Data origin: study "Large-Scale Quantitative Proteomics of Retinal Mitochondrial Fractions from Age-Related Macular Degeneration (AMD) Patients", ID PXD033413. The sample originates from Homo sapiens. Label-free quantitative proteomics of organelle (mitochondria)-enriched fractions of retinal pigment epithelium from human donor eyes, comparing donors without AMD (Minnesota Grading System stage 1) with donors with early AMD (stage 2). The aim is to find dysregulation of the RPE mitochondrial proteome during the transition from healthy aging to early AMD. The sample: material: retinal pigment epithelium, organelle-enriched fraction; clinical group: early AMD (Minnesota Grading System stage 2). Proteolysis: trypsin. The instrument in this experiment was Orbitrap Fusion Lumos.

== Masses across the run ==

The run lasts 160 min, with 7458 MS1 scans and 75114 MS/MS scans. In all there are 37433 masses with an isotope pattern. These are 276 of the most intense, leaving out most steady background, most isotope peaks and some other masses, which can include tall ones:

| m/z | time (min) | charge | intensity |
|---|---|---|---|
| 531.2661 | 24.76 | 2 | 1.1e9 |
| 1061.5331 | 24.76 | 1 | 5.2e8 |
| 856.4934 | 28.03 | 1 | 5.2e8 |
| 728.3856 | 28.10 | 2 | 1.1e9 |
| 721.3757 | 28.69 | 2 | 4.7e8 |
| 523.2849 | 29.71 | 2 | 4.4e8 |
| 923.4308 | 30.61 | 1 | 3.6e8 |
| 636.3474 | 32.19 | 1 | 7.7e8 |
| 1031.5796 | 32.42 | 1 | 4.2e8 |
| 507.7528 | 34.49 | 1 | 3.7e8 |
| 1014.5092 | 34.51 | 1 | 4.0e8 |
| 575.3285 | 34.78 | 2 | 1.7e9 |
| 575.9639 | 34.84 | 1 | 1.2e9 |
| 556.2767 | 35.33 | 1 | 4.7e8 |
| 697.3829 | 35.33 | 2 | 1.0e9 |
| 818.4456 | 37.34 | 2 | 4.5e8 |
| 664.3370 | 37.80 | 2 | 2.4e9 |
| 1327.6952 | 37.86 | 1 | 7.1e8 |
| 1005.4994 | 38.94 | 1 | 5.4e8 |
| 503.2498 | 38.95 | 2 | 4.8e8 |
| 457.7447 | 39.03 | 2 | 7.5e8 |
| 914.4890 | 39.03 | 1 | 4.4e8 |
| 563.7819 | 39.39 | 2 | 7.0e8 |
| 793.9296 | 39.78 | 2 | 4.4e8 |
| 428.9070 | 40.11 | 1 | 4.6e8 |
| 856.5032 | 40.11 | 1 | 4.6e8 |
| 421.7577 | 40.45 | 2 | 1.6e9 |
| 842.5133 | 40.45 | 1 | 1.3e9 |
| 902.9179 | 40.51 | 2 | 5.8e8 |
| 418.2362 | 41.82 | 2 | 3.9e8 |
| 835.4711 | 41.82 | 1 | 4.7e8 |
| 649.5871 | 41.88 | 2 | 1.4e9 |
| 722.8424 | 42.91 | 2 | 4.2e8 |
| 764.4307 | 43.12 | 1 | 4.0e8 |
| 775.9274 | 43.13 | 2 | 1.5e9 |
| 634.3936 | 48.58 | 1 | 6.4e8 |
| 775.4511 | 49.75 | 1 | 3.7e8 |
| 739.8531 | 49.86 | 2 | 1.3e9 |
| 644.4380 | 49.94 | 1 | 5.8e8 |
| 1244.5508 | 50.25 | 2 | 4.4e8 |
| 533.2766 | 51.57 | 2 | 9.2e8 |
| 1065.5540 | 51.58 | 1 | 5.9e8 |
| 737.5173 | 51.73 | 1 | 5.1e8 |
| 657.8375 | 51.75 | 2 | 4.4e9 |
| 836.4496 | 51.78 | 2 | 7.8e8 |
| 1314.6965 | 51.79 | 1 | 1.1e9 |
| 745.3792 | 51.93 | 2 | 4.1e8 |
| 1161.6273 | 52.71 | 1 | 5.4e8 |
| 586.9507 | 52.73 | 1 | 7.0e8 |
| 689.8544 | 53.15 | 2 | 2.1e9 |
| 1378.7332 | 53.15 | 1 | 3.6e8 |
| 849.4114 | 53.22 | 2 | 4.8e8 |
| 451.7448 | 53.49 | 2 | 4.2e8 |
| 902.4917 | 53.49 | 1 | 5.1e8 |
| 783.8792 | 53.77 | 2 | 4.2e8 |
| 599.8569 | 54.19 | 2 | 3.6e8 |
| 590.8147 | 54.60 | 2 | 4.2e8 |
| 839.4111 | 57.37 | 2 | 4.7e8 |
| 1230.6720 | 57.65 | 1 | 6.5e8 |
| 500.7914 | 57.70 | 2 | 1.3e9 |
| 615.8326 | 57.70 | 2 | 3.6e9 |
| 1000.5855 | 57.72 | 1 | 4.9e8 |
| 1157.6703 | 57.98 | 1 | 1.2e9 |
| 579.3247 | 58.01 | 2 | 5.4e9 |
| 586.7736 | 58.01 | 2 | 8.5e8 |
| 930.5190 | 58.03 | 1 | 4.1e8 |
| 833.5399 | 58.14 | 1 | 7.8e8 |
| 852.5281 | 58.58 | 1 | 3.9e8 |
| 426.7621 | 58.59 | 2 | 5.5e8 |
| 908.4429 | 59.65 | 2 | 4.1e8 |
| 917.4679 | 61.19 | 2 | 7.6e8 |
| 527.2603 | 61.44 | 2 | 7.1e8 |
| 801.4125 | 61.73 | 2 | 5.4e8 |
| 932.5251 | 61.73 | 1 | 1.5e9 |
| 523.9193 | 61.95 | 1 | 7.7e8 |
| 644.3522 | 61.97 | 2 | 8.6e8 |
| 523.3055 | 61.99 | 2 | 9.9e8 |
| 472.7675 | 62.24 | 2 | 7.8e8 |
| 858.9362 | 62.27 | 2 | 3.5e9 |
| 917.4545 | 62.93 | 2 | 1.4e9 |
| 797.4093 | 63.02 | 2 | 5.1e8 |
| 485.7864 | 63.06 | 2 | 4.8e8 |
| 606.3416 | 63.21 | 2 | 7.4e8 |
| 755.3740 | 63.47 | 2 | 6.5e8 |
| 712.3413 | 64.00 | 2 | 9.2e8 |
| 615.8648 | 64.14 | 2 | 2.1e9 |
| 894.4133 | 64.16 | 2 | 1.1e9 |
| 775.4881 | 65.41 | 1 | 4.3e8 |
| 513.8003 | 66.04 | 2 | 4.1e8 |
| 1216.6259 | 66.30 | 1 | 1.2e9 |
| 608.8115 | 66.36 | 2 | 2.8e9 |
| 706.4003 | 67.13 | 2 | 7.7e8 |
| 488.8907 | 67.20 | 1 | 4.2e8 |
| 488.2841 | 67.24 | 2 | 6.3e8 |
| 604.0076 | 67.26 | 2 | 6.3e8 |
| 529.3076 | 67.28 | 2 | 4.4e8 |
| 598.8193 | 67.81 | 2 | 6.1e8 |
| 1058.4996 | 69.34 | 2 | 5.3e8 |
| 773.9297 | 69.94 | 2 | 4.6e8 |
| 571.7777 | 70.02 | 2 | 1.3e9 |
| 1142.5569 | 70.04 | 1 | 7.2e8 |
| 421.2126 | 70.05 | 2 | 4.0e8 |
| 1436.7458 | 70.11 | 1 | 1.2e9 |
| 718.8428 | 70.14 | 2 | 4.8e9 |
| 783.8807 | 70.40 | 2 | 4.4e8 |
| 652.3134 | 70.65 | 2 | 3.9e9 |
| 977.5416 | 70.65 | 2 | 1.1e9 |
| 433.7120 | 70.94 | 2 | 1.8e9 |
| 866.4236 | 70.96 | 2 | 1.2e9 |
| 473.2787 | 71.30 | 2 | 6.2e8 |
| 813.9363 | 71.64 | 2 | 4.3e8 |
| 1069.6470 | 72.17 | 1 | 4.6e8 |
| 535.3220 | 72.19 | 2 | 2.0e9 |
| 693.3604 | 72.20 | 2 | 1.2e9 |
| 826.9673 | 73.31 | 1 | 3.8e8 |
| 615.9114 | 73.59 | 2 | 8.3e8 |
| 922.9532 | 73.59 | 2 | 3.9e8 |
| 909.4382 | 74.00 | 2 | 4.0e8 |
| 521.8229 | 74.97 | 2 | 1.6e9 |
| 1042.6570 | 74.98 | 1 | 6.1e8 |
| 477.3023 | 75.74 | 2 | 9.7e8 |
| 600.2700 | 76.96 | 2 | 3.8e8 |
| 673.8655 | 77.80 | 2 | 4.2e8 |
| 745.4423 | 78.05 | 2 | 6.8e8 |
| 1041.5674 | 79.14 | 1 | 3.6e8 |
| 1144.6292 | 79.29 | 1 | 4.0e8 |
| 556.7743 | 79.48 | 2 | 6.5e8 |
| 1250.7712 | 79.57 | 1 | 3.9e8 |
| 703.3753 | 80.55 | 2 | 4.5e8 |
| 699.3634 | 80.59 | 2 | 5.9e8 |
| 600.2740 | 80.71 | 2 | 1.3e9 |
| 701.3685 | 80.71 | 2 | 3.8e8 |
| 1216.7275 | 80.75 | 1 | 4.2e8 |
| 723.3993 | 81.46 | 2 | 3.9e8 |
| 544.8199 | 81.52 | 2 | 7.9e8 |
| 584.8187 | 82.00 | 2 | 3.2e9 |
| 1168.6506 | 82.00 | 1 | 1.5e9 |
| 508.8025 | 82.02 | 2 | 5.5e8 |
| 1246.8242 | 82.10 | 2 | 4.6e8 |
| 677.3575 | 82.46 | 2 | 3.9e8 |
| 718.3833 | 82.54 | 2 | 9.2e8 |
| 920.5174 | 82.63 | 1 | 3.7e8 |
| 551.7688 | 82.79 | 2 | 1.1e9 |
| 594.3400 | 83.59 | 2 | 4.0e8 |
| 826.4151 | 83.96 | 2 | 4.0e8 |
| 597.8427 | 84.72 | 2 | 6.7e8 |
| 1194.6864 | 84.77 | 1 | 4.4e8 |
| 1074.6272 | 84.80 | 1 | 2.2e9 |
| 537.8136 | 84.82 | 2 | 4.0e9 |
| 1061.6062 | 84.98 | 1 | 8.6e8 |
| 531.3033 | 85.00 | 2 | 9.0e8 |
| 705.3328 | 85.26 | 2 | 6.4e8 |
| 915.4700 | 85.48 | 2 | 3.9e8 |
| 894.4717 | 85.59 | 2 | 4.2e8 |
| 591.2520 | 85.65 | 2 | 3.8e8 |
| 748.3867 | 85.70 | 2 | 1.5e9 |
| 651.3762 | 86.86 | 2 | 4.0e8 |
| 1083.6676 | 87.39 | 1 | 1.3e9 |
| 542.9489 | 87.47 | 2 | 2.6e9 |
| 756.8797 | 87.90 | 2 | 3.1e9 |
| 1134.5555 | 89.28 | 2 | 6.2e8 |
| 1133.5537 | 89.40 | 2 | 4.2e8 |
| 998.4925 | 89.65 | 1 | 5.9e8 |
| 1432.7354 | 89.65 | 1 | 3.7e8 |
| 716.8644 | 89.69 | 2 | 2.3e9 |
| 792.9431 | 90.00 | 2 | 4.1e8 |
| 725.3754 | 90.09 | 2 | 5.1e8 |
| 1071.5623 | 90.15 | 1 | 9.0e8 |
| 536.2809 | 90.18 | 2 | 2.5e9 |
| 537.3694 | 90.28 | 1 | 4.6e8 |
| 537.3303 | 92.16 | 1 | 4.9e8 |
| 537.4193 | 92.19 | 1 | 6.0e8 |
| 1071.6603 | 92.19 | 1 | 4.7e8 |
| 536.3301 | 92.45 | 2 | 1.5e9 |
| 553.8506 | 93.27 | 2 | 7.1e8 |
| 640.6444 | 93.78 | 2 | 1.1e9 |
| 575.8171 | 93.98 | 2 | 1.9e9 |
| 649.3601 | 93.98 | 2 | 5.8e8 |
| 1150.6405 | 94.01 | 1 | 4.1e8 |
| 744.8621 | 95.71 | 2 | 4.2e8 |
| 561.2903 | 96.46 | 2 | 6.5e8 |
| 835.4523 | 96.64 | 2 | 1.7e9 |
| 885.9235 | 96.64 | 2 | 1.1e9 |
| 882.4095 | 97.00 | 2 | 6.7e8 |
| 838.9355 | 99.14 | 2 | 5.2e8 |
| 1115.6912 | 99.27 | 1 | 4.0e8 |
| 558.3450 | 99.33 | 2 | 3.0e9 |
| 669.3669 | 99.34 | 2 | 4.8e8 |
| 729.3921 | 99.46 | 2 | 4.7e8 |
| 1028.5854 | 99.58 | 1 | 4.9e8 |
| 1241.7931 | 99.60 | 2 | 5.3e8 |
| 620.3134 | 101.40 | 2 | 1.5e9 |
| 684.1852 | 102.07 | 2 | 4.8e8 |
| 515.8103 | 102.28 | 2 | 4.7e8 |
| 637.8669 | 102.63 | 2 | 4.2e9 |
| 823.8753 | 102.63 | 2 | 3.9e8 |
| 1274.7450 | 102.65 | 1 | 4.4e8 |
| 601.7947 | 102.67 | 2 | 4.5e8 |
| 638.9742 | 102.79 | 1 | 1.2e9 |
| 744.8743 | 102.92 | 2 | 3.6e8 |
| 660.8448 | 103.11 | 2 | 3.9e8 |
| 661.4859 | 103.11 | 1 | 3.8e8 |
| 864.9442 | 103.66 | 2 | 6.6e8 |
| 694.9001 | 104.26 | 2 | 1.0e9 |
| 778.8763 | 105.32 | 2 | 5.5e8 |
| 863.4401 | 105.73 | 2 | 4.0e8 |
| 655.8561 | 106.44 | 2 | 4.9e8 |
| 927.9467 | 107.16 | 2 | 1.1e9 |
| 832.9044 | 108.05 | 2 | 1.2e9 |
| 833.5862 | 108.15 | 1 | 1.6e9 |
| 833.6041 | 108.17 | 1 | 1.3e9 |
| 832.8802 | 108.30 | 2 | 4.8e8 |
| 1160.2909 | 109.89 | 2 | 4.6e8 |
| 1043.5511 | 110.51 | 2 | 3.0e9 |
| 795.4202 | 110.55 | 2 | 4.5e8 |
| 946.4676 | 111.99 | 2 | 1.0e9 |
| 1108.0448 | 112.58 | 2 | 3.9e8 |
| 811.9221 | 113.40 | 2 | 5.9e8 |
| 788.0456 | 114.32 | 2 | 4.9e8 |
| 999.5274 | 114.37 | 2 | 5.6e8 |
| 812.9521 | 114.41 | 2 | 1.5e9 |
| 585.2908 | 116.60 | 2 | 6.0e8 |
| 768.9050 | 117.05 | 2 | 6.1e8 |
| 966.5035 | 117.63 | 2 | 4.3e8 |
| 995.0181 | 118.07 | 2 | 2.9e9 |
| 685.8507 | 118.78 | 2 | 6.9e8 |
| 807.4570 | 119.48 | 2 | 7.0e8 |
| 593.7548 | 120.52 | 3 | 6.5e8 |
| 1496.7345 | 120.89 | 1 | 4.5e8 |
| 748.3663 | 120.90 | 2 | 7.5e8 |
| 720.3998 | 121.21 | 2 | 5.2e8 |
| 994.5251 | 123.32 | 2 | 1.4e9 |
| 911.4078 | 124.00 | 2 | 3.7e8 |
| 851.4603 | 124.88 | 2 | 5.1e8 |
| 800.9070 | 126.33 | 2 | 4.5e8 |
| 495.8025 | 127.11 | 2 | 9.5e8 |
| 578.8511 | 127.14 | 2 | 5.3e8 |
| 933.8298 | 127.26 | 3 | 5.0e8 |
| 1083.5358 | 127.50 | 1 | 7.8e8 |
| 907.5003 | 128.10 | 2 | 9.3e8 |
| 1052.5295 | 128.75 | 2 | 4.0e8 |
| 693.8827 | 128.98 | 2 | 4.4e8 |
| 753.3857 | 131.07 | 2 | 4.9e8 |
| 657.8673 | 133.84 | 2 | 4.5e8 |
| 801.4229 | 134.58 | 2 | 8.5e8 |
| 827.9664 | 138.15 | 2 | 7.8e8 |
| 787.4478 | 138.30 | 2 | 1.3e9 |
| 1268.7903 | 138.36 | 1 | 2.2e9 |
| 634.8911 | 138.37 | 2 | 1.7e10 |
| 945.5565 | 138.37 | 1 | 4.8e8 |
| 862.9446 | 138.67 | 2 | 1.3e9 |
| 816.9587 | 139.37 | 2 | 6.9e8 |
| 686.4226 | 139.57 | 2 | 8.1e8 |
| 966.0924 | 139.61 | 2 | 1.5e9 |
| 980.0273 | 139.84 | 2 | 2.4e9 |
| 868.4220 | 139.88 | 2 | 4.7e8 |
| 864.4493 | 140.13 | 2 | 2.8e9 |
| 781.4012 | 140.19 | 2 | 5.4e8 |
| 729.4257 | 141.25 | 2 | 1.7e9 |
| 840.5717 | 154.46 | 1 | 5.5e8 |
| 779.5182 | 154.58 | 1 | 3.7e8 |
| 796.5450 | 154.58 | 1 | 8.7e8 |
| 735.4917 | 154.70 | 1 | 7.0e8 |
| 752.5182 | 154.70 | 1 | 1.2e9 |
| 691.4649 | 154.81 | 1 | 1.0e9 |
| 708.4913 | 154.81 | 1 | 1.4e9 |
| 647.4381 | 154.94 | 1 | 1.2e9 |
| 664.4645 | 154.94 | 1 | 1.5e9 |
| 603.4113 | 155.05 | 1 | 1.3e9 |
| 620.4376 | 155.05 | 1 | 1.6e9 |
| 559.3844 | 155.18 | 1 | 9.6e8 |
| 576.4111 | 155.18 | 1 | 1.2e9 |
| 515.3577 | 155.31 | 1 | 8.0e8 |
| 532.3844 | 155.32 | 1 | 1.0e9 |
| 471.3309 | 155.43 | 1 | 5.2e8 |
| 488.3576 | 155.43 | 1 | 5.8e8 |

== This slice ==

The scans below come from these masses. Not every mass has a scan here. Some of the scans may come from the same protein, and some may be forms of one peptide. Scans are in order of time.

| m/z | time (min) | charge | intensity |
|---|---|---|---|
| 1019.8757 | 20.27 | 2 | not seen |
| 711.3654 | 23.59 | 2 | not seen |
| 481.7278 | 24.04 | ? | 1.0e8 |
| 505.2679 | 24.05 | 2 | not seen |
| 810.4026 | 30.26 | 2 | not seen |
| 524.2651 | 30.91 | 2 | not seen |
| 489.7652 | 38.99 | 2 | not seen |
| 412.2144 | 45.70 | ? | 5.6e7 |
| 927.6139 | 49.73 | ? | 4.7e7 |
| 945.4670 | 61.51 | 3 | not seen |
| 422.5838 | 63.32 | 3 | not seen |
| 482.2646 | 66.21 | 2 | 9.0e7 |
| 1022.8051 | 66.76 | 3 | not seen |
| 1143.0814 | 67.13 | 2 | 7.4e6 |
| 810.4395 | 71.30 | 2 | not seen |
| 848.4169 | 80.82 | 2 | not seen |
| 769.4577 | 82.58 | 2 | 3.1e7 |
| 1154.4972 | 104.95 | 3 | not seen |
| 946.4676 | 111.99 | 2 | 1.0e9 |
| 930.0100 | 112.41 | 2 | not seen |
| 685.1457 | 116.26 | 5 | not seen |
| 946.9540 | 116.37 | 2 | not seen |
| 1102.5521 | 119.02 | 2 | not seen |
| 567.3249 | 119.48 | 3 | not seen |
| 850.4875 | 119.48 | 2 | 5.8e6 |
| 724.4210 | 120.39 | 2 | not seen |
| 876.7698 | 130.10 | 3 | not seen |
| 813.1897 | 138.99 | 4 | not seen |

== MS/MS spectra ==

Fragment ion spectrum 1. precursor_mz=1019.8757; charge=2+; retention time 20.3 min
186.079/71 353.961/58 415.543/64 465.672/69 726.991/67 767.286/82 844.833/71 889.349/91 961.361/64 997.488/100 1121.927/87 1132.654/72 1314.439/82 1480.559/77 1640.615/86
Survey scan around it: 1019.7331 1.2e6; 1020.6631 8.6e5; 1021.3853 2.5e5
Peak labels:
y6	767.286
y8	961.361
y13	1480.559
y14	1640.615
y15^2	889.349
Matches:
- TC[Carbamidomethyl]HC[Carbamidomethyl]NGNFSGHNC[Carbamidomethyl]GTC[Carbamidomethyl]R (90%)
From: 5,6-dihydroxyindole-2-carboxylic acid oxidase (TYRP1, P17643)

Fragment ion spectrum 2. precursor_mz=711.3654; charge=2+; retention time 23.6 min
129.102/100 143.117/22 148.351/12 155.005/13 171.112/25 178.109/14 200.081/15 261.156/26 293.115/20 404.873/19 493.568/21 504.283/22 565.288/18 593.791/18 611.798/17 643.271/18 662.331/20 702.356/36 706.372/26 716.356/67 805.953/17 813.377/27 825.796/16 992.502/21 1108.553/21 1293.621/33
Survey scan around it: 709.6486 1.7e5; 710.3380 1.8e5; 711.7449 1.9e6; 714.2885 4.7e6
Peak labels:
y2	261.156
y4	504.283
y6	716.356
y8	992.502
y11	1293.621
b6	706.372
y1-H2O	129.102
p-H2O^2	702.356
Matches:
- KTEAYLPDDKNK (90%)
From: Protein transport protein Sec16A (SEC16A, O15027)

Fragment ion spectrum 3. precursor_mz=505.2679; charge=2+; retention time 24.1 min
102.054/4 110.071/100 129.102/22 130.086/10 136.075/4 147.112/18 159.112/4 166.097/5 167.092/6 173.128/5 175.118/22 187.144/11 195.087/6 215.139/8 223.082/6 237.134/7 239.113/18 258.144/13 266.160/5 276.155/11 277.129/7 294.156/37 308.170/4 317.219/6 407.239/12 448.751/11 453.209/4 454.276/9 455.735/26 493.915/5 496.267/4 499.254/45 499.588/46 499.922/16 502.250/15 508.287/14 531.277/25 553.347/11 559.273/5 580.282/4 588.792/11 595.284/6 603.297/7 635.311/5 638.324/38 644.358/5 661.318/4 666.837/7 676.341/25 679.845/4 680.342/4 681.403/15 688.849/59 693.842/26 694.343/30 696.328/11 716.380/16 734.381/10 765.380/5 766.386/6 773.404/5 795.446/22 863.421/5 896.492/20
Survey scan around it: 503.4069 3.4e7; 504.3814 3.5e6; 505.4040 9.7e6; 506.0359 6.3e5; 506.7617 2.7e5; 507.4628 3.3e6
Peak labels:
y1	147.112
y2	276.155
y5	694.343
b2	215.139
b6	734.381
b7	863.421
y1-H2O	129.102
y1-NH3	130.086
y2-H2O	258.144
y5-H2O	676.341
a2	187.144
p-H2O^2	496.267
immonium E	102.054
Matches:
- TITDFREK (95%)
From: Proton-activated chloride channel (PACC1, Q9H813)

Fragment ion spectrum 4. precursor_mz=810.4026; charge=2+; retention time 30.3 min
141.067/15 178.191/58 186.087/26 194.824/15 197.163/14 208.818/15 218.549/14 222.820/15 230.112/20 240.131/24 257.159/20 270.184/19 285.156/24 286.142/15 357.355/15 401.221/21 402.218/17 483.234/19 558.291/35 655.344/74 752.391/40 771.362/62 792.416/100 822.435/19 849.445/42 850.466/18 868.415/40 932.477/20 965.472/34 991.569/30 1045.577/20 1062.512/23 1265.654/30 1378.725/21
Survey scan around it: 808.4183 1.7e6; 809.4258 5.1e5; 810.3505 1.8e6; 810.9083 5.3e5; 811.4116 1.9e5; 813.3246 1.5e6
Peak labels:
y6	558.291
y7	655.344
y8	752.391
y9	849.445
b3	186.087
b4	285.156
b9	771.362
b10	868.415
b11	965.472
b11^2	483.234
b12	1062.512
y3-NH3	286.142
a4	257.159
int. TQ	230.112
Matches:
- GGAVGGEKDPPPPGTQGV (90%)
From: Galactosylgalactosylxylosylprotein 3-beta-glucuronosyltransferase 3 (B3GAT3, O94766)

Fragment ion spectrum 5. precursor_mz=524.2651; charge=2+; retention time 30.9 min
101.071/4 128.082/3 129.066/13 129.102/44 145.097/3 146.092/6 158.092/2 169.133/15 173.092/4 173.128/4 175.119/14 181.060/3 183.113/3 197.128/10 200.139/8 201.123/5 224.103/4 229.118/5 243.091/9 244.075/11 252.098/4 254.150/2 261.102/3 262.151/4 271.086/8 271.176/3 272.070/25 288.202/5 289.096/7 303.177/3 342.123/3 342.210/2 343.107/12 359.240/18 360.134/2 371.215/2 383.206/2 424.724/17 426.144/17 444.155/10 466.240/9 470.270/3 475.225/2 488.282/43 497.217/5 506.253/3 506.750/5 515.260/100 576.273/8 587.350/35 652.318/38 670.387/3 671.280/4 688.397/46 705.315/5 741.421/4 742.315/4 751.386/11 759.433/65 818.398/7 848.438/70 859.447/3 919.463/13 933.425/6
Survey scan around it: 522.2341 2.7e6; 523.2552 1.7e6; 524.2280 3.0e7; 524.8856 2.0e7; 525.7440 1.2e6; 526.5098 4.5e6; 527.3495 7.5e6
Peak labels:
y1	175.119
y2	288.202
y3	359.240
y4	488.282
y5	587.350
y6	688.397
y7	759.433
y8	919.463
b2	289.096
b3	360.134
y1-NH3	158.092
y2-NH3	271.176
y3-NH3	342.210
y4-H2O	470.270
y6-H2O	670.387
y7-H2O	741.421
y7-H2O^2	371.215
b2-H2O	271.086
b2-NH3	272.070
b3-H2O	342.123
b3-NH3	343.107
b4-NH3	444.155
b6-H2O	671.280
b7-H2O	742.315
a1	101.071
a2	261.102
p-H2O^2	515.260
int. AT-CO	145.097
int. AT	173.092
int. TV-CO	173.128
int. TV-H2O	183.113
int. TV	201.123
Matches:
- QC[Carbamidomethyl]ATVEALR (99%)
From: 5,6-dihydroxyindole-2-carboxylic acid oxidase (TYRP1, P17643)
Apparently also in the isolation window: IDLETGENR, 2+, precursor 523.76. Ions: b2 229.118, y4 475.225, y5 576.273, y6 705.315, y7 818.398, y8 933.425

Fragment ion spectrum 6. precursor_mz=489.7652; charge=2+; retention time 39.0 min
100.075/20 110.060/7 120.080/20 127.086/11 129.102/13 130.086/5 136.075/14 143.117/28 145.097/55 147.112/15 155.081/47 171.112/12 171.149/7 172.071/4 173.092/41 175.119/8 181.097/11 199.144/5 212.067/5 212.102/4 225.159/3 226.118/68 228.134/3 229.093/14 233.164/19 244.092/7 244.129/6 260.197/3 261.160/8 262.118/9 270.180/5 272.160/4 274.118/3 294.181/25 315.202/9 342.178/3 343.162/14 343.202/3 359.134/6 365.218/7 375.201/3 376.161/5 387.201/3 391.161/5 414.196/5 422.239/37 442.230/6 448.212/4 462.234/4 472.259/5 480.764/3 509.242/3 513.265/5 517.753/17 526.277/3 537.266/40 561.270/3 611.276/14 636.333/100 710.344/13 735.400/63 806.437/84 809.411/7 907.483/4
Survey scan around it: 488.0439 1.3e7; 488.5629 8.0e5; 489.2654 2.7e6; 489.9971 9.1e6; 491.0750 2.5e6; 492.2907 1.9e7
Peak labels:
y1	147.112
y2	294.181
y3	365.218
y4	422.239
y5	537.266
y6	636.333
y7	735.400
y8	806.437
y9	907.483
b2	173.092
b3	244.129
y1-H2O	129.102
y1-NH3	130.086
b2-H2O	155.081
b3-H2O	226.118
a2	145.097
p-H2O^2	480.764
int. VV-CO	171.149
int. VV	199.144
int. DGA	244.092
int. TAV	272.160
int. VDGA	343.162
int. DGAF	391.161
immonium F	120.080
Matches:
- ATAVVDGAFK (99%)
From: Peroxiredoxin-2 (PRDX2, P32119)
Apparently also in the isolation window: GIVVYTGDR, 2+, precursor 490.26. Ions: b2 171.112, y1 175.119, b3 270.180, y4 448.212, y5 611.276, y6 710.344, y7 809.411

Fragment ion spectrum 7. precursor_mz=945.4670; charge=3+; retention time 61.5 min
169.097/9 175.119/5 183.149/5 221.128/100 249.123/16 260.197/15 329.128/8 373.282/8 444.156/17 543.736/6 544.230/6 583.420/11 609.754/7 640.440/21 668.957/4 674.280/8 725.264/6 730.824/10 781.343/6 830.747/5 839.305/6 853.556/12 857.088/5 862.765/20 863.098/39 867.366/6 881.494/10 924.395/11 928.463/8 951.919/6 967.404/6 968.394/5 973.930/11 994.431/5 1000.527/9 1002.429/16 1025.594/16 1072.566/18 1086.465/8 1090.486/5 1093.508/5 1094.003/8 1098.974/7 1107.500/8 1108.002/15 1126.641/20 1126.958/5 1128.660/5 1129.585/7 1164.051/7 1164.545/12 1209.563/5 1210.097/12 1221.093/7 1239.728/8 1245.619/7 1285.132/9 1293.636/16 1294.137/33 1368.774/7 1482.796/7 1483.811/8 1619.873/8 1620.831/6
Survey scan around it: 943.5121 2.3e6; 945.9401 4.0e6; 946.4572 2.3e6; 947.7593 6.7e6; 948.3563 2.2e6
Peak labels:
y2	260.197
y3	373.282
y5	583.420
y6	640.440
y8	853.556
y10	1025.594
y11	1126.641
y12	1239.728
y13	1368.774
y14	1482.796
y15	1619.873
y21^2	1129.585
y24^2	1293.636
y24^3	862.765
b2	249.123
y24-NH3^2	1285.132
a2	221.128
int. PAC[Carbamidomethyl]	329.128
int. PAC[Carbamidomethyl]D	444.156
y24^3 iso1	863.098
y24^2 iso1	1294.137
y14 iso1	1483.811
Matches:
- TFPAC[Carbamidomethyl]DGSHNKHNELTGDNVGPLILK (99%)
From: CDGSH iron-sulfur domain-containing protein 2 (CISD2, Q8N5K1)

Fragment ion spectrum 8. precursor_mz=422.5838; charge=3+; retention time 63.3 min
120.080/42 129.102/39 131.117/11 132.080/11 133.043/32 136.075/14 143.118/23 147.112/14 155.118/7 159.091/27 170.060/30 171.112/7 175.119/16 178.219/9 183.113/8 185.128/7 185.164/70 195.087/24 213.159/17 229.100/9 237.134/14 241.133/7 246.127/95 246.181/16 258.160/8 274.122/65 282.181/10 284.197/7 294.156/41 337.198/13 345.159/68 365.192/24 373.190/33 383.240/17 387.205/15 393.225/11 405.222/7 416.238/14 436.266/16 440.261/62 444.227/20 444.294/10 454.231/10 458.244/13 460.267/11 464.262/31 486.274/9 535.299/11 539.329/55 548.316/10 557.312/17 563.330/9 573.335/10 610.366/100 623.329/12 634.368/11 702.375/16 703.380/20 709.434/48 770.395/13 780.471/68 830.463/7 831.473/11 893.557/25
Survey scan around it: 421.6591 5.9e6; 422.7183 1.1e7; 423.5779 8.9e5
Peak labels:
y1	147.112
y2	246.181
y3	383.240
y4	440.261
y5	539.329
y6	610.366
y7	709.434
y8	780.471
y9	893.557
b2	213.159
b3	373.190
b4	486.274
b5	557.312
y1-H2O	129.102
a2	185.164
int. LAV	284.197
int. VGH	294.156
int. C[Carbamidomethyl]LA	345.159
int. AVGH	365.192
int. LC[Carbamidomethyl]L	387.205
int. VGHV	393.225
int. C[Carbamidomethyl]LAV	444.227
int. LC[Carbamidomethyl]LA	458.244
immonium C(cam)	133.043
Matches:
- VLC[Carbamidomethyl]LAVAVGHVK (99%)
From: Large ribosomal subunit protein uL1 (RPL10A, P62906)

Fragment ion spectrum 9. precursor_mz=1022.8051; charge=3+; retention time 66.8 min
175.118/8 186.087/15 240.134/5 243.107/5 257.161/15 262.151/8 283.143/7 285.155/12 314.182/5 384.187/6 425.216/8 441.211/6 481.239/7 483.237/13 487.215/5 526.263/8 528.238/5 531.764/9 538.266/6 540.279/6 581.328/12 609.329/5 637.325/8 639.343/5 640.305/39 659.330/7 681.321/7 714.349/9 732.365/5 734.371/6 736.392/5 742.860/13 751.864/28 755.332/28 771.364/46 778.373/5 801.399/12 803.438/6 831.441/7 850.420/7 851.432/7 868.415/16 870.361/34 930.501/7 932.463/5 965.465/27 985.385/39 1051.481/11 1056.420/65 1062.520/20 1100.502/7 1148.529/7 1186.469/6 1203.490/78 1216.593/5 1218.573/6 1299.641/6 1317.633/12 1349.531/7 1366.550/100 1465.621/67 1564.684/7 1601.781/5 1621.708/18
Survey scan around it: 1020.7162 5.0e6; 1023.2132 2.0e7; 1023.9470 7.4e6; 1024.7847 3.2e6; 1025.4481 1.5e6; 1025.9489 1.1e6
Compared with scan 4, this peptide measures about 1446.60 Da heavier. Shared peaks include that scan's b3, b4, b9, b10, b11, b11^2 and b12.
Peak labels:
y1	175.118
y2	262.151
y3	425.216
y4	526.263
y5	640.305
y6	755.332
y7	870.361
y8	985.385
y9	1056.420
y10	1203.490
y11	1366.550
y12	1465.621
y13	1564.684
y14	1621.708
y19^2	1051.481
y21^2	1148.529
b3	186.087
b4	285.155
b7	528.238
b9	771.364
b10	868.415
b11	965.465
b11^2	483.237
b12	1062.520
b12^2	531.764
b14	1216.593
b15	1317.633
b15^2	659.330
b17^2	751.864
b18	1601.781
b18^2	801.399
b20^2	932.463
y10-NH3	1186.469
y11-NH3	1349.531
b15-H2O	1299.641
b16-H2O^2	714.349
b17-H2O^2	742.860
a4	257.161
int. PGTQ	384.187
int. PGTQG	441.211
int. PPGTQ	481.239
int. PGTQGV	540.279
Matches:
- GGAVGGEKDPPPPGTQGVVYFADDDNTYSR (99%)
From: Galactosylgalactosylxylosylprotein 3-beta-glucuronosyltransferase 3 (B3GAT3, O94766)

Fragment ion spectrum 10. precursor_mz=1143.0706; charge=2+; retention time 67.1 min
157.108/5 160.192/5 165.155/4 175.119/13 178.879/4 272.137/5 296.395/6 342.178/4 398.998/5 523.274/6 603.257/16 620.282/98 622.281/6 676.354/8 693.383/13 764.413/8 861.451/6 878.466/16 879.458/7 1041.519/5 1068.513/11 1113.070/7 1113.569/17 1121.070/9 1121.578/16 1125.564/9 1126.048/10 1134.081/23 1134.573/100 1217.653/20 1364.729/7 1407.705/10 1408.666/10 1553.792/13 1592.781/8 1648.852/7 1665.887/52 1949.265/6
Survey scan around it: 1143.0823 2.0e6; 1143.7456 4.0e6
Peak labels:
y1	175.119
y6	693.383
y7	764.413
y8	878.466
y11	1217.653
y12	1364.729
y15	1665.887
b5	620.282
b9	1068.513
b12	1407.705
b14	1592.781
y1-H2O	157.108
y2-NH3	272.137
y6-NH3	676.354
y8-NH3	861.451
y15-NH3	1648.852
b5-NH3	603.257
p-H2O^2	1134.081
p-NH3^2	1134.573
Matches:
- RYNADISTFPLENAPIGHNR (90%)
From: 5,6-dihydroxyindole-2-carboxylic acid oxidase (TYRP1, P17643)

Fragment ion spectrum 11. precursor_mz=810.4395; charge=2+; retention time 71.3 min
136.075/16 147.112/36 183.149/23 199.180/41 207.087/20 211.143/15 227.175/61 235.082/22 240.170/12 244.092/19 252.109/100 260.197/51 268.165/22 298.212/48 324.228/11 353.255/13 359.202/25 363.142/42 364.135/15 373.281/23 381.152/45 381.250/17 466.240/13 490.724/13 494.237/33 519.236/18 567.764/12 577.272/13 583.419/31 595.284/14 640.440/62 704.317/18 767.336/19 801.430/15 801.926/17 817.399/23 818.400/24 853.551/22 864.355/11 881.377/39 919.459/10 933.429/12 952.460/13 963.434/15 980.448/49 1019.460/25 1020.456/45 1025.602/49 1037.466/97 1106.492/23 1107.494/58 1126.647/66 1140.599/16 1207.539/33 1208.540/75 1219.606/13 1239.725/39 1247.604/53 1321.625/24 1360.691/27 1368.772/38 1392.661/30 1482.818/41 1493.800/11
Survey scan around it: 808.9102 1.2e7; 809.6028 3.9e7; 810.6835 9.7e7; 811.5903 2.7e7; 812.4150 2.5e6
Against scan 7, this peptide measures about 1214.51 Da lighter. Shared peaks include that scan's y5, y6, y8, y10, y11, y12, y13 and y14.
Peak labels:
y1	147.112
y2	260.197
y3	373.281
y5	583.419
y6	640.440
y8	853.551
y10	1025.602
y11	1126.647
y12	1239.725
y13	1368.772
y14	1482.818
b2	252.109
b3	381.152
b4	494.237
b5	595.284
b7	767.336
b8	881.377
b9	980.448
b9^2	490.724
b10	1037.466
b10^2	519.236
b11^2	567.764
b12	1247.604
b13	1360.691
b2-NH3	235.082
b3-H2O	363.142
b5-H2O	577.272
b8-NH3	864.355
b10-H2O	1019.460
a4	466.240
a12	1219.606
p-H2O^2	801.430
p-NH3^2	801.926
int. PL-CO	183.149
int. PL	211.143
int. NE	244.092
int. GPL	268.165
int. PLI	324.228
int. GPLI	381.250
Matches:
- HNELTGDNVGPLILK (99%)
From: CDGSH iron-sulfur domain-containing protein 2 (CISD2, Q8N5K1)
Apparently also in the isolation window: LLALTSSDLGC[Carbamidomethyl]QPSR, 2+, precursor 809.41. Ions: b2 227.175, b3 298.212, y3 359.202, y6 704.317, y7 817.399, y10 1106.492, y11 1207.539

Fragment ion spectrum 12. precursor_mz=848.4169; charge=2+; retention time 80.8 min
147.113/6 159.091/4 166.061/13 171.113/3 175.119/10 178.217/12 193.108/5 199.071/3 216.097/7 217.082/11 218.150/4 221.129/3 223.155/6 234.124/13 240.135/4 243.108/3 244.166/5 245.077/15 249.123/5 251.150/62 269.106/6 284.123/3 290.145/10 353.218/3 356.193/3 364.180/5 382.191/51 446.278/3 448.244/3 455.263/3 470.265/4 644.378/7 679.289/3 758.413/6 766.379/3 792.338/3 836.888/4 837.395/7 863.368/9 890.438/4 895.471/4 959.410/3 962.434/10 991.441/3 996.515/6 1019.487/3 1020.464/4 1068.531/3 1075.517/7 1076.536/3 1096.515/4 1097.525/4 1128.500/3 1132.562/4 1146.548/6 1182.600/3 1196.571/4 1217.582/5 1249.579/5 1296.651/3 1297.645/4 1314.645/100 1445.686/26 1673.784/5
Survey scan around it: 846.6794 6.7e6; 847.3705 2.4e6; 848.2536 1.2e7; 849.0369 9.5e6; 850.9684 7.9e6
Peak labels:
y1	175.119
y2	290.145
y7	863.368
y8	962.434
y9	1075.517
y10	1146.548
y11	1217.582
y12	1314.645
y13	1445.686
b2	251.150
b3	382.191
b3-H2O	364.180
a2	223.155
int. VA	171.113
int. PAA	240.135
int. HM	269.106
int. PAAL	353.218
Matches:
- IHMPAALVANLC[Carbamidomethyl]DDR (99%)
From: Choline dehydrogenase, mitochondrial (CHDH, Q8NE62)

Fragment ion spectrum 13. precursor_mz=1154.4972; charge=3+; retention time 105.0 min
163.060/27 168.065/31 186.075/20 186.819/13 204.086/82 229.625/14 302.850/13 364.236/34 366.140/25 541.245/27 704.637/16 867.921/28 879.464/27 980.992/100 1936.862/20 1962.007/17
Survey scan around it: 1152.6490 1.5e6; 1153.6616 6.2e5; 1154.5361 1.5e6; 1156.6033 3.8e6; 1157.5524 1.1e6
Peak labels: nothing assigned
Matches: unknown

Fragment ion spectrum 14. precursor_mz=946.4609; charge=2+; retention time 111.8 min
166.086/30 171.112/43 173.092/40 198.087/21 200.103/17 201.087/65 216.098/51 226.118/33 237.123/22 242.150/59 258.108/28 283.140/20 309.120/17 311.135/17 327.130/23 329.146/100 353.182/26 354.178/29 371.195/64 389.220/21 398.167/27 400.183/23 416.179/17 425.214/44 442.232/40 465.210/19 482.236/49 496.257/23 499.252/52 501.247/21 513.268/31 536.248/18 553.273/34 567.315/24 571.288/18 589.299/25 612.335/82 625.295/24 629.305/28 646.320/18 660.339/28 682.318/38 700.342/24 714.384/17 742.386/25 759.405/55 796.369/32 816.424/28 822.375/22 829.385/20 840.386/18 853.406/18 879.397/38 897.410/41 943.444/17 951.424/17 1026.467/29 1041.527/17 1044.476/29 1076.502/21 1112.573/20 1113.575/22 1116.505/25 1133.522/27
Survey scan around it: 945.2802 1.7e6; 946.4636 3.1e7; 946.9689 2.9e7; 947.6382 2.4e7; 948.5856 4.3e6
Peak labels:
y1	166.086
y2	237.123
y10	1076.502
y11	1133.522
b2	171.112
b3	242.150
b4	371.195
b5	499.252
b6	612.335
b7	759.405
b8	816.424
b10	1041.527
b11	1112.573
y11-NH3	1116.505
b4-H2O	353.182
int. GPQ	283.140
int. AEQ-H2O	311.135
int. AEQ	329.146
int. GPQA	354.178
int. QLF	389.220
int. AQAE	400.183
int. AENT	416.179
int. PQAQ	425.214
int. AEQL	442.232
int. PQAQAE	625.295
b11 iso1	1113.575
Matches:
- AVAEQLFGPQAQAENTAF (99%)
From: Retinaldehyde-binding protein 1 (RLBP1, P12271)

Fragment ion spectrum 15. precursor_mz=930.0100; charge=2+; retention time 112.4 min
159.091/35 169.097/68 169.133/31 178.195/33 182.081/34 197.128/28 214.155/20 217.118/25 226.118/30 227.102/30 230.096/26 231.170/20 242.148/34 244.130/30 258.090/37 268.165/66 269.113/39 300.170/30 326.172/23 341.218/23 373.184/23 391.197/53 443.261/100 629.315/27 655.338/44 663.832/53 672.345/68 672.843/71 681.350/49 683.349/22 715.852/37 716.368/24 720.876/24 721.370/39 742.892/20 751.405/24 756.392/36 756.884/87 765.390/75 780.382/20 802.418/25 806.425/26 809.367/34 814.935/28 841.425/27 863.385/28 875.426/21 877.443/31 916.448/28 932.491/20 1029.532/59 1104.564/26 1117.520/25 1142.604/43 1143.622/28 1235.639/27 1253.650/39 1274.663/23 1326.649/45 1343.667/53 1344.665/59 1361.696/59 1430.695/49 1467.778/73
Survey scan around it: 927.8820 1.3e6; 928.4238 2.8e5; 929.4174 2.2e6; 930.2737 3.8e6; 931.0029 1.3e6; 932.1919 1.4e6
Peak labels:
y2	231.170
b2	242.148
b3	341.218
b10	1104.564
b12	1274.663
b13	1361.696
b13^2	681.350
b15^2	765.390
b16^2	814.935
b12-NH3^2	629.315
b13-NH3	1344.665
b13-H2O^2	672.345
b13-NH3^2	672.843
b14-H2O^2	720.876
b14-NH3^2	721.370
b15-H2O^2	756.392
b15-NH3^2	756.884
b16-NH3^2	806.425
a2	214.155
int. PAV	268.165
Matches:
- QLVFHIGHGDLGSPAVLV (80%)
- other (20%)
From: GDH/6PGL endoplasmic bifunctional protein (H6PD, O95479), if the peptide is right

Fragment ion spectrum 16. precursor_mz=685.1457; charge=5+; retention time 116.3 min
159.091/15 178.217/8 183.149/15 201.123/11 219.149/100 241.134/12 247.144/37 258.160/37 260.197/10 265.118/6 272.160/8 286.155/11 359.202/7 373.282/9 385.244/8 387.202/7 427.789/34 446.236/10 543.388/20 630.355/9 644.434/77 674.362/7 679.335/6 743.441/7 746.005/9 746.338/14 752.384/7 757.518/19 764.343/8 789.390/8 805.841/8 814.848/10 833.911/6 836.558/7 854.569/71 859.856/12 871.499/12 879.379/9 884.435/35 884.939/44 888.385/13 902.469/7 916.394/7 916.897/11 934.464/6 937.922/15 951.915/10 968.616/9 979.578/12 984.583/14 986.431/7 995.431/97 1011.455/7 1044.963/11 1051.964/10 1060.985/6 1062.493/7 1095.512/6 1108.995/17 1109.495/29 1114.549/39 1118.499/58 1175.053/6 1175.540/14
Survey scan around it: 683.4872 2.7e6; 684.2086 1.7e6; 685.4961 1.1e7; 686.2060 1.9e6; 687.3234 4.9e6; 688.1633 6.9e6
Peak labels: nothing assigned
Matches: none found

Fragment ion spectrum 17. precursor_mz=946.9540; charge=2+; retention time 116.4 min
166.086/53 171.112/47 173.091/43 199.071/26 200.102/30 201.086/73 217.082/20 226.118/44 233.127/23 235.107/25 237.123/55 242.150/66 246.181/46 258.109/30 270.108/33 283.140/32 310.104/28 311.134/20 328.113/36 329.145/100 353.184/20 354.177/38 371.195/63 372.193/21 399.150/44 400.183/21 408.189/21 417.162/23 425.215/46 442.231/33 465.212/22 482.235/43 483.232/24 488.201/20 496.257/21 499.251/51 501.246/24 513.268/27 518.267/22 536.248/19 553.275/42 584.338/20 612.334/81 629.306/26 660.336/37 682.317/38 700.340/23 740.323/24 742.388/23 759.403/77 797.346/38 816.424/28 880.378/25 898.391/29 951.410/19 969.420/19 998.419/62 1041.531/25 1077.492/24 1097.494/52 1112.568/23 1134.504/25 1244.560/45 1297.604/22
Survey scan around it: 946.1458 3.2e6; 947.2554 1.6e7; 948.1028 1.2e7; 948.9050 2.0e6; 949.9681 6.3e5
Compared with scan 14, the neutral mass is about 0.99 Da heavier. The peaks in common include scan 14's b5, b6, b7, b8, b10, b11, y1 and y2. Shifted by that mass: that scan's y10 to 1077.492, y11 to 1134.504.
Peak labels:
y1	166.086
y2	237.123
y10	1077.492
y11	1134.504
b2	171.112
b3	242.150
b4	371.195
b5	499.251
b6	612.334
b7	759.403
b8	816.424
b10	1041.531
b11	1112.568
b4-H2O	353.184
a6	584.338
int. GPQ	283.140
int. AEQ-H2O	311.134
int. AEQ	329.145
int. GPQA	354.177
int. AQAE	400.183
int. AEN[Deamidated]T	417.162
int. PQAQ	425.215
int. AEQL	442.231
Matches:
- AVAEQLFGPQAQAEN[Deamidated]TAF (85%)
- AVAEQLFGPQAQ[Deamidated]AENTAF (10%)
Positional isomers that this scan does not fully resolve.
From: Retinaldehyde-binding protein 1 (RLBP1, P12271)

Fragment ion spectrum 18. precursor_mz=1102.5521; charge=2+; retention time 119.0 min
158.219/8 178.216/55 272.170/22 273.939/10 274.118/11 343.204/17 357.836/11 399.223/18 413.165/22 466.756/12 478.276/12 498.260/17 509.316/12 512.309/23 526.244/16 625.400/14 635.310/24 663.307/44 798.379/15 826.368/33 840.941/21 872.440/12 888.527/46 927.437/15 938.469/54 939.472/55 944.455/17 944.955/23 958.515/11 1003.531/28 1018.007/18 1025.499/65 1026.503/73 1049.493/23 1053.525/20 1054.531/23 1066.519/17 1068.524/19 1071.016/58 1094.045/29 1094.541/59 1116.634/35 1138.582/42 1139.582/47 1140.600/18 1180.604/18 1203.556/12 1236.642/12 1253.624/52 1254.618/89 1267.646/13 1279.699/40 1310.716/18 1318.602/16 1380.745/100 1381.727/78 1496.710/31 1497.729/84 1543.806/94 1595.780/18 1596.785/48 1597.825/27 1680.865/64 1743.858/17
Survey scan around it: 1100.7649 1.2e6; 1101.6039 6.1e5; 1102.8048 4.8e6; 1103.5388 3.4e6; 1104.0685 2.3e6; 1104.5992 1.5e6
Peak labels:
y2	272.170
y3	343.204
y8	938.469
y9	1025.499
y10	1138.582
y11	1253.624
y12	1381.727
y13	1496.710
y14	1595.780
b10	1066.519
b10-NH3	1049.493
b16-NH3	1743.858
p-NH3^2	1094.045
y8 iso1	939.472
y9 iso1	1026.503
p-NH3^2 iso1	1094.541
y10 iso1	1139.582
Matches:
- LGFGSFVDKDISPFSYTAPR (90%)
From: Integrin beta-5 (ITGB5, P18084)

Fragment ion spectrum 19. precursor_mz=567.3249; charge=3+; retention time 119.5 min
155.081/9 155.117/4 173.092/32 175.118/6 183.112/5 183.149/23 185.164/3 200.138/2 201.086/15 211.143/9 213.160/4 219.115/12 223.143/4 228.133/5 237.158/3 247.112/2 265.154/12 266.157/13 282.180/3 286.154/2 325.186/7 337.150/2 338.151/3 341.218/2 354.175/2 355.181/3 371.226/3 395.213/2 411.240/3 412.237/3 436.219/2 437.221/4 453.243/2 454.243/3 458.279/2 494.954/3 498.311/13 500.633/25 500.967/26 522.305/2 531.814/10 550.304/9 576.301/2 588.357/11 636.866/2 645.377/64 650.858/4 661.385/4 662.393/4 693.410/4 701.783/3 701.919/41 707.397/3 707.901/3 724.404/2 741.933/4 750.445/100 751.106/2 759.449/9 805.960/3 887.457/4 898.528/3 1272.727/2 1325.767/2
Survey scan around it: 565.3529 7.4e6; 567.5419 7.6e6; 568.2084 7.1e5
Peak labels:
y1	175.118
y5	662.393
y6	759.449
y7^2	458.279
y8^2	531.814
y9^2	588.357
y10^2	645.377
y11^2	701.919
y12^2	750.445
y12^3	500.633
b2	201.086
y7-NH3	898.528
y10-NH3	1272.727
y10-NH3^2	636.866
y11-NH3^2	693.410
y12-NH3^2	741.933
y13-H2O^2	805.960
a2	173.092
int. PL-CO	183.149
int. VL-CO	185.164
int. LN-CO	200.138
int. PL	211.143
int. VL	213.160
int. LN	228.133
int. PLN	325.186
int. LNL	341.218
y12^3 iso1	500.967
Matches:
- AEPLNLFRPFVLQR (99%)
From: Inositol 1,4,5-trisphosphate receptor-interacting protein (ITPRIP, Q8IWB1)

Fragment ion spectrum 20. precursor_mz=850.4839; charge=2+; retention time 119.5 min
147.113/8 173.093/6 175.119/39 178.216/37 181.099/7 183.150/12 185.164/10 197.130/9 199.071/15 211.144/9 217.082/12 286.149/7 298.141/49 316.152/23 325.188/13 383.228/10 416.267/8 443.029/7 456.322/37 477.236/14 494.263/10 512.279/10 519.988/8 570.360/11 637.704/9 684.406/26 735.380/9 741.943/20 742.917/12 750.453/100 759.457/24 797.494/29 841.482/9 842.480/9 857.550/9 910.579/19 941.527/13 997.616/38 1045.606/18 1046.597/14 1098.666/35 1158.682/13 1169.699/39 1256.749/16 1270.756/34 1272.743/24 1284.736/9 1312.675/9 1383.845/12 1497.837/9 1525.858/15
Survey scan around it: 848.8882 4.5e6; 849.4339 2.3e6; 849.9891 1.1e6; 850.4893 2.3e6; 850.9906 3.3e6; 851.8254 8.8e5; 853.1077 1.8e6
Same neutral mass as scan 19, in a different charge state and at about the same time. Shared peaks include scan 19's y1, y6 and y12^2.
Peak labels:
y1	175.119
y3	416.267
y6	759.457
y12^2	750.453
b3	298.141
b8	941.527
b11	1284.736
b13	1525.858
y2-NH3	286.149
y8-NH3	1045.606
y9-NH3	1158.682
y10-NH3	1272.743
y12-NH3^2	741.943
a2	173.093
p-H2O^2	841.482
int. PLN	325.188
Matches:
- AEPLNLFRPFVLQR (90%)
From: Inositol 1,4,5-trisphosphate receptor-interacting protein (ITPRIP, Q8IWB1)
Apparently also in the isolation window: ESVLTATSILNNPIVK, 2+, precursor 849.98. Ions: y1 147.113, b2 217.082, b3 316.152, y4 456.322, y6 684.406, y7 797.494, y8 910.579, y9 997.616, y10 1098.666, y11 1169.699

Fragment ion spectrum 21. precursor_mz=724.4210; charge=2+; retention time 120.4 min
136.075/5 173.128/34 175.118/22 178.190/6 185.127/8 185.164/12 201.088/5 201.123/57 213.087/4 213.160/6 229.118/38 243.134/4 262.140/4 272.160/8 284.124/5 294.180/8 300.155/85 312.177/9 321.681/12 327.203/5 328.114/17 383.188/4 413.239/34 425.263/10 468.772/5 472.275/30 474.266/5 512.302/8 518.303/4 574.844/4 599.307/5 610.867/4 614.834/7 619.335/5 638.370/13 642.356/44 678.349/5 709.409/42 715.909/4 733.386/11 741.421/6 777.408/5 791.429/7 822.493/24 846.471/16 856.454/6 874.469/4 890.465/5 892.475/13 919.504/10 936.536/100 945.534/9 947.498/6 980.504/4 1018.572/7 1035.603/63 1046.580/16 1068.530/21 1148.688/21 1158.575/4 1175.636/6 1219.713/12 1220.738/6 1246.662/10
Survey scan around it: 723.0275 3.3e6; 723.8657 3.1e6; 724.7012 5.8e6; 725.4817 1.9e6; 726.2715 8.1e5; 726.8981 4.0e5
Peak labels:
y1	175.118
y2	312.177
y3	425.263
y5	638.370
y6	709.409
y7	822.493
y8	936.536
y8^2	468.772
y9	1035.603
y9^2	518.303
y10	1148.688
y10^2	574.844
b2	229.118
b3	300.155
b4	413.239
b5	512.302
y8-NH3	919.504
y9-NH3	1018.572
a2	201.123
a3	272.160
p-NH3^2	715.909
int. IA	185.127
int. LVN	327.203
Matches:
- DIALVNLANVLHR (99%)
From: Tetratricopeptide repeat protein 17 (TTC17, Q96AE7)
Apparently also in the isolation window: VLPPVPTEGLTPDDVPALADR, 3+, precursor 724.72. Ions: b2 213.160, y4 474.266, y6 642.356, y7 741.421, y8 856.454, y10 1068.530

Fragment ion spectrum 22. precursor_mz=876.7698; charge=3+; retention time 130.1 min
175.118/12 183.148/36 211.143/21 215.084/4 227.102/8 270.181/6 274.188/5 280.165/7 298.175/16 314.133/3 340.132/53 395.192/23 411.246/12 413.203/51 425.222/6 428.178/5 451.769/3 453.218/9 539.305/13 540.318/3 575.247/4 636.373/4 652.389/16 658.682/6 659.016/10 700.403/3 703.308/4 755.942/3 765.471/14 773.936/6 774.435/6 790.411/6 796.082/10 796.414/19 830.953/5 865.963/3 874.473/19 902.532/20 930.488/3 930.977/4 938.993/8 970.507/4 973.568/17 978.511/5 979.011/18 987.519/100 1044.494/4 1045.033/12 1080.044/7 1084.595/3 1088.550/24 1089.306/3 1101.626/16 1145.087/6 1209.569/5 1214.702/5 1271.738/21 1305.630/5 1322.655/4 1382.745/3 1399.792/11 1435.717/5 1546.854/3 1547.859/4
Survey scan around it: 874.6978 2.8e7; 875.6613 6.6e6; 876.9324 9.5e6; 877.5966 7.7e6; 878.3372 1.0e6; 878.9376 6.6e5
Peak labels: nothing assigned
Matches: no peptide assigned

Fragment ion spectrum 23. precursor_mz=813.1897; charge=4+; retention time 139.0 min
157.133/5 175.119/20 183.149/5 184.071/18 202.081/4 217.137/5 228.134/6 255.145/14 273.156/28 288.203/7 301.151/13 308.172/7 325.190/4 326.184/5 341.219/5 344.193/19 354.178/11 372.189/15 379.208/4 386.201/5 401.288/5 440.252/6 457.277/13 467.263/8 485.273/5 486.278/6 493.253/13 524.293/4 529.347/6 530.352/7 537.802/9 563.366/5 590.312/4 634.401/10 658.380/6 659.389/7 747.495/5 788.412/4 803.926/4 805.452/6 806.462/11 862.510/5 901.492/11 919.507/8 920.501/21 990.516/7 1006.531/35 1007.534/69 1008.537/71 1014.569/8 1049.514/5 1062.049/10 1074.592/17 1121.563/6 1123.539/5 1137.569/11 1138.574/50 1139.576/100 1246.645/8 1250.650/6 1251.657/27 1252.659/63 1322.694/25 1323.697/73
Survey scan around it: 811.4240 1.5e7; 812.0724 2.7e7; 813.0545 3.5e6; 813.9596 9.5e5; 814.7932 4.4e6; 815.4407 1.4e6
Peak labels:
y4	563.366
y5	634.401
y6	747.495
y7	862.510
y9	1074.592
y9^2	537.802
y11	1246.645
y19^2	1062.049
b3	308.172
b4	379.208
b5	493.253
b6	590.312
b8	788.412
b9	901.492
b10	1014.569
Matches:
- AVHANPPTLLLPVAHMLEVGDPDDLAFLRK (90%)
From: Mannosyl-oligosaccharide glucosidase (MOGS, Q13724)

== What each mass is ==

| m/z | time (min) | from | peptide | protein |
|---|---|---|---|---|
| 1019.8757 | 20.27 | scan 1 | TC[Carbamidomethyl]HC[Carbamidomethyl]NGNFSGHNC[Carbamidomethyl]GTC[Carbamidomethyl]R | TYRP1 |
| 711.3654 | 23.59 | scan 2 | KTEAYLPDDKNK | SEC16A |
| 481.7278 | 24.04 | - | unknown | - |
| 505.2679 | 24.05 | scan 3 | TITDFREK | PACC1 |
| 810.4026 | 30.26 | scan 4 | GGAVGGEKDPPPPGTQGV | B3GAT3 |
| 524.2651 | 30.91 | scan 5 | QC[Carbamidomethyl]ATVEALR | TYRP1 |
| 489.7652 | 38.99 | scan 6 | ATAVVDGAFK | PRDX2 |
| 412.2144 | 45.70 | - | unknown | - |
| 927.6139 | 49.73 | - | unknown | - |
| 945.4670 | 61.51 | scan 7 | TFPAC[Carbamidomethyl]DGSHNKHNELTGDNVGPLILK | CISD2 |
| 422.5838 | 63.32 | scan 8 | VLC[Carbamidomethyl]LAVAVGHVK | RPL10A |
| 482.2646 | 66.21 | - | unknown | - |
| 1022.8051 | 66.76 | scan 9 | GGAVGGEKDPPPPGTQGVVYFADDDNTYSR | B3GAT3 |
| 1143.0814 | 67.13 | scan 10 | RYNADISTFPLENAPIGHNR | TYRP1 |
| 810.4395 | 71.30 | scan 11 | HNELTGDNVGPLILK | CISD2 |
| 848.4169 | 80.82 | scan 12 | IHMPAALVANLC[Carbamidomethyl]DDR | CHDH |
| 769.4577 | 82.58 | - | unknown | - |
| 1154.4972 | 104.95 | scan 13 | unknown | - |
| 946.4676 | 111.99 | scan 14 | AVAEQLFGPQAQAENTAF | RLBP1 |
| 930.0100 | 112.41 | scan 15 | QLVFHIGHGDLGSPAVLV (uncertain) | H6PD, if the peptide is right |
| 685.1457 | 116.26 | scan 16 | unknown | - |
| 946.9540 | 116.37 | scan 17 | AVAEQLFGPQAQAEN[Deamidated]TAF (site uncertain) | RLBP1 |
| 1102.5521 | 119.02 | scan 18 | LGFGSFVDKDISPFSYTAPR | ITGB5 |
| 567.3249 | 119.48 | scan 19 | AEPLNLFRPFVLQR | ITPRIP |
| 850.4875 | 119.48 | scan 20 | AEPLNLFRPFVLQR | ITPRIP |
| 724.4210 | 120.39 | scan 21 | DIALVNLANVLHR | TTC17 |
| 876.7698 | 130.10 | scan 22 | unknown | - |
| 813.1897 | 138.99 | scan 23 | AVHANPPTLLLPVAHMLEVGDPDDLAFLRK | MOGS |

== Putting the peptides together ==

- Scans 1, 5 and 10: 3 peptides of 5,6-dihydroxyindole-2-carboxylic acid oxidase (TYRP1, P17643). These scans cover residues 29-37, 98-114 and 417-436 of its 537 residues.
- Scans 4 and 9: 2 peptides of Galactosylgalactosylxylosylprotein 3-beta-glucuronosyltransferase 3 (B3GAT3, O94766). These scans cover residues 172-201 of its 335 residues.
- Scans 7 and 11: 2 peptides of CDGSH iron-sulfur domain-containing protein 2 (CISD2, Q8N5K1). These scans cover residues 106-131 of its 135 residues.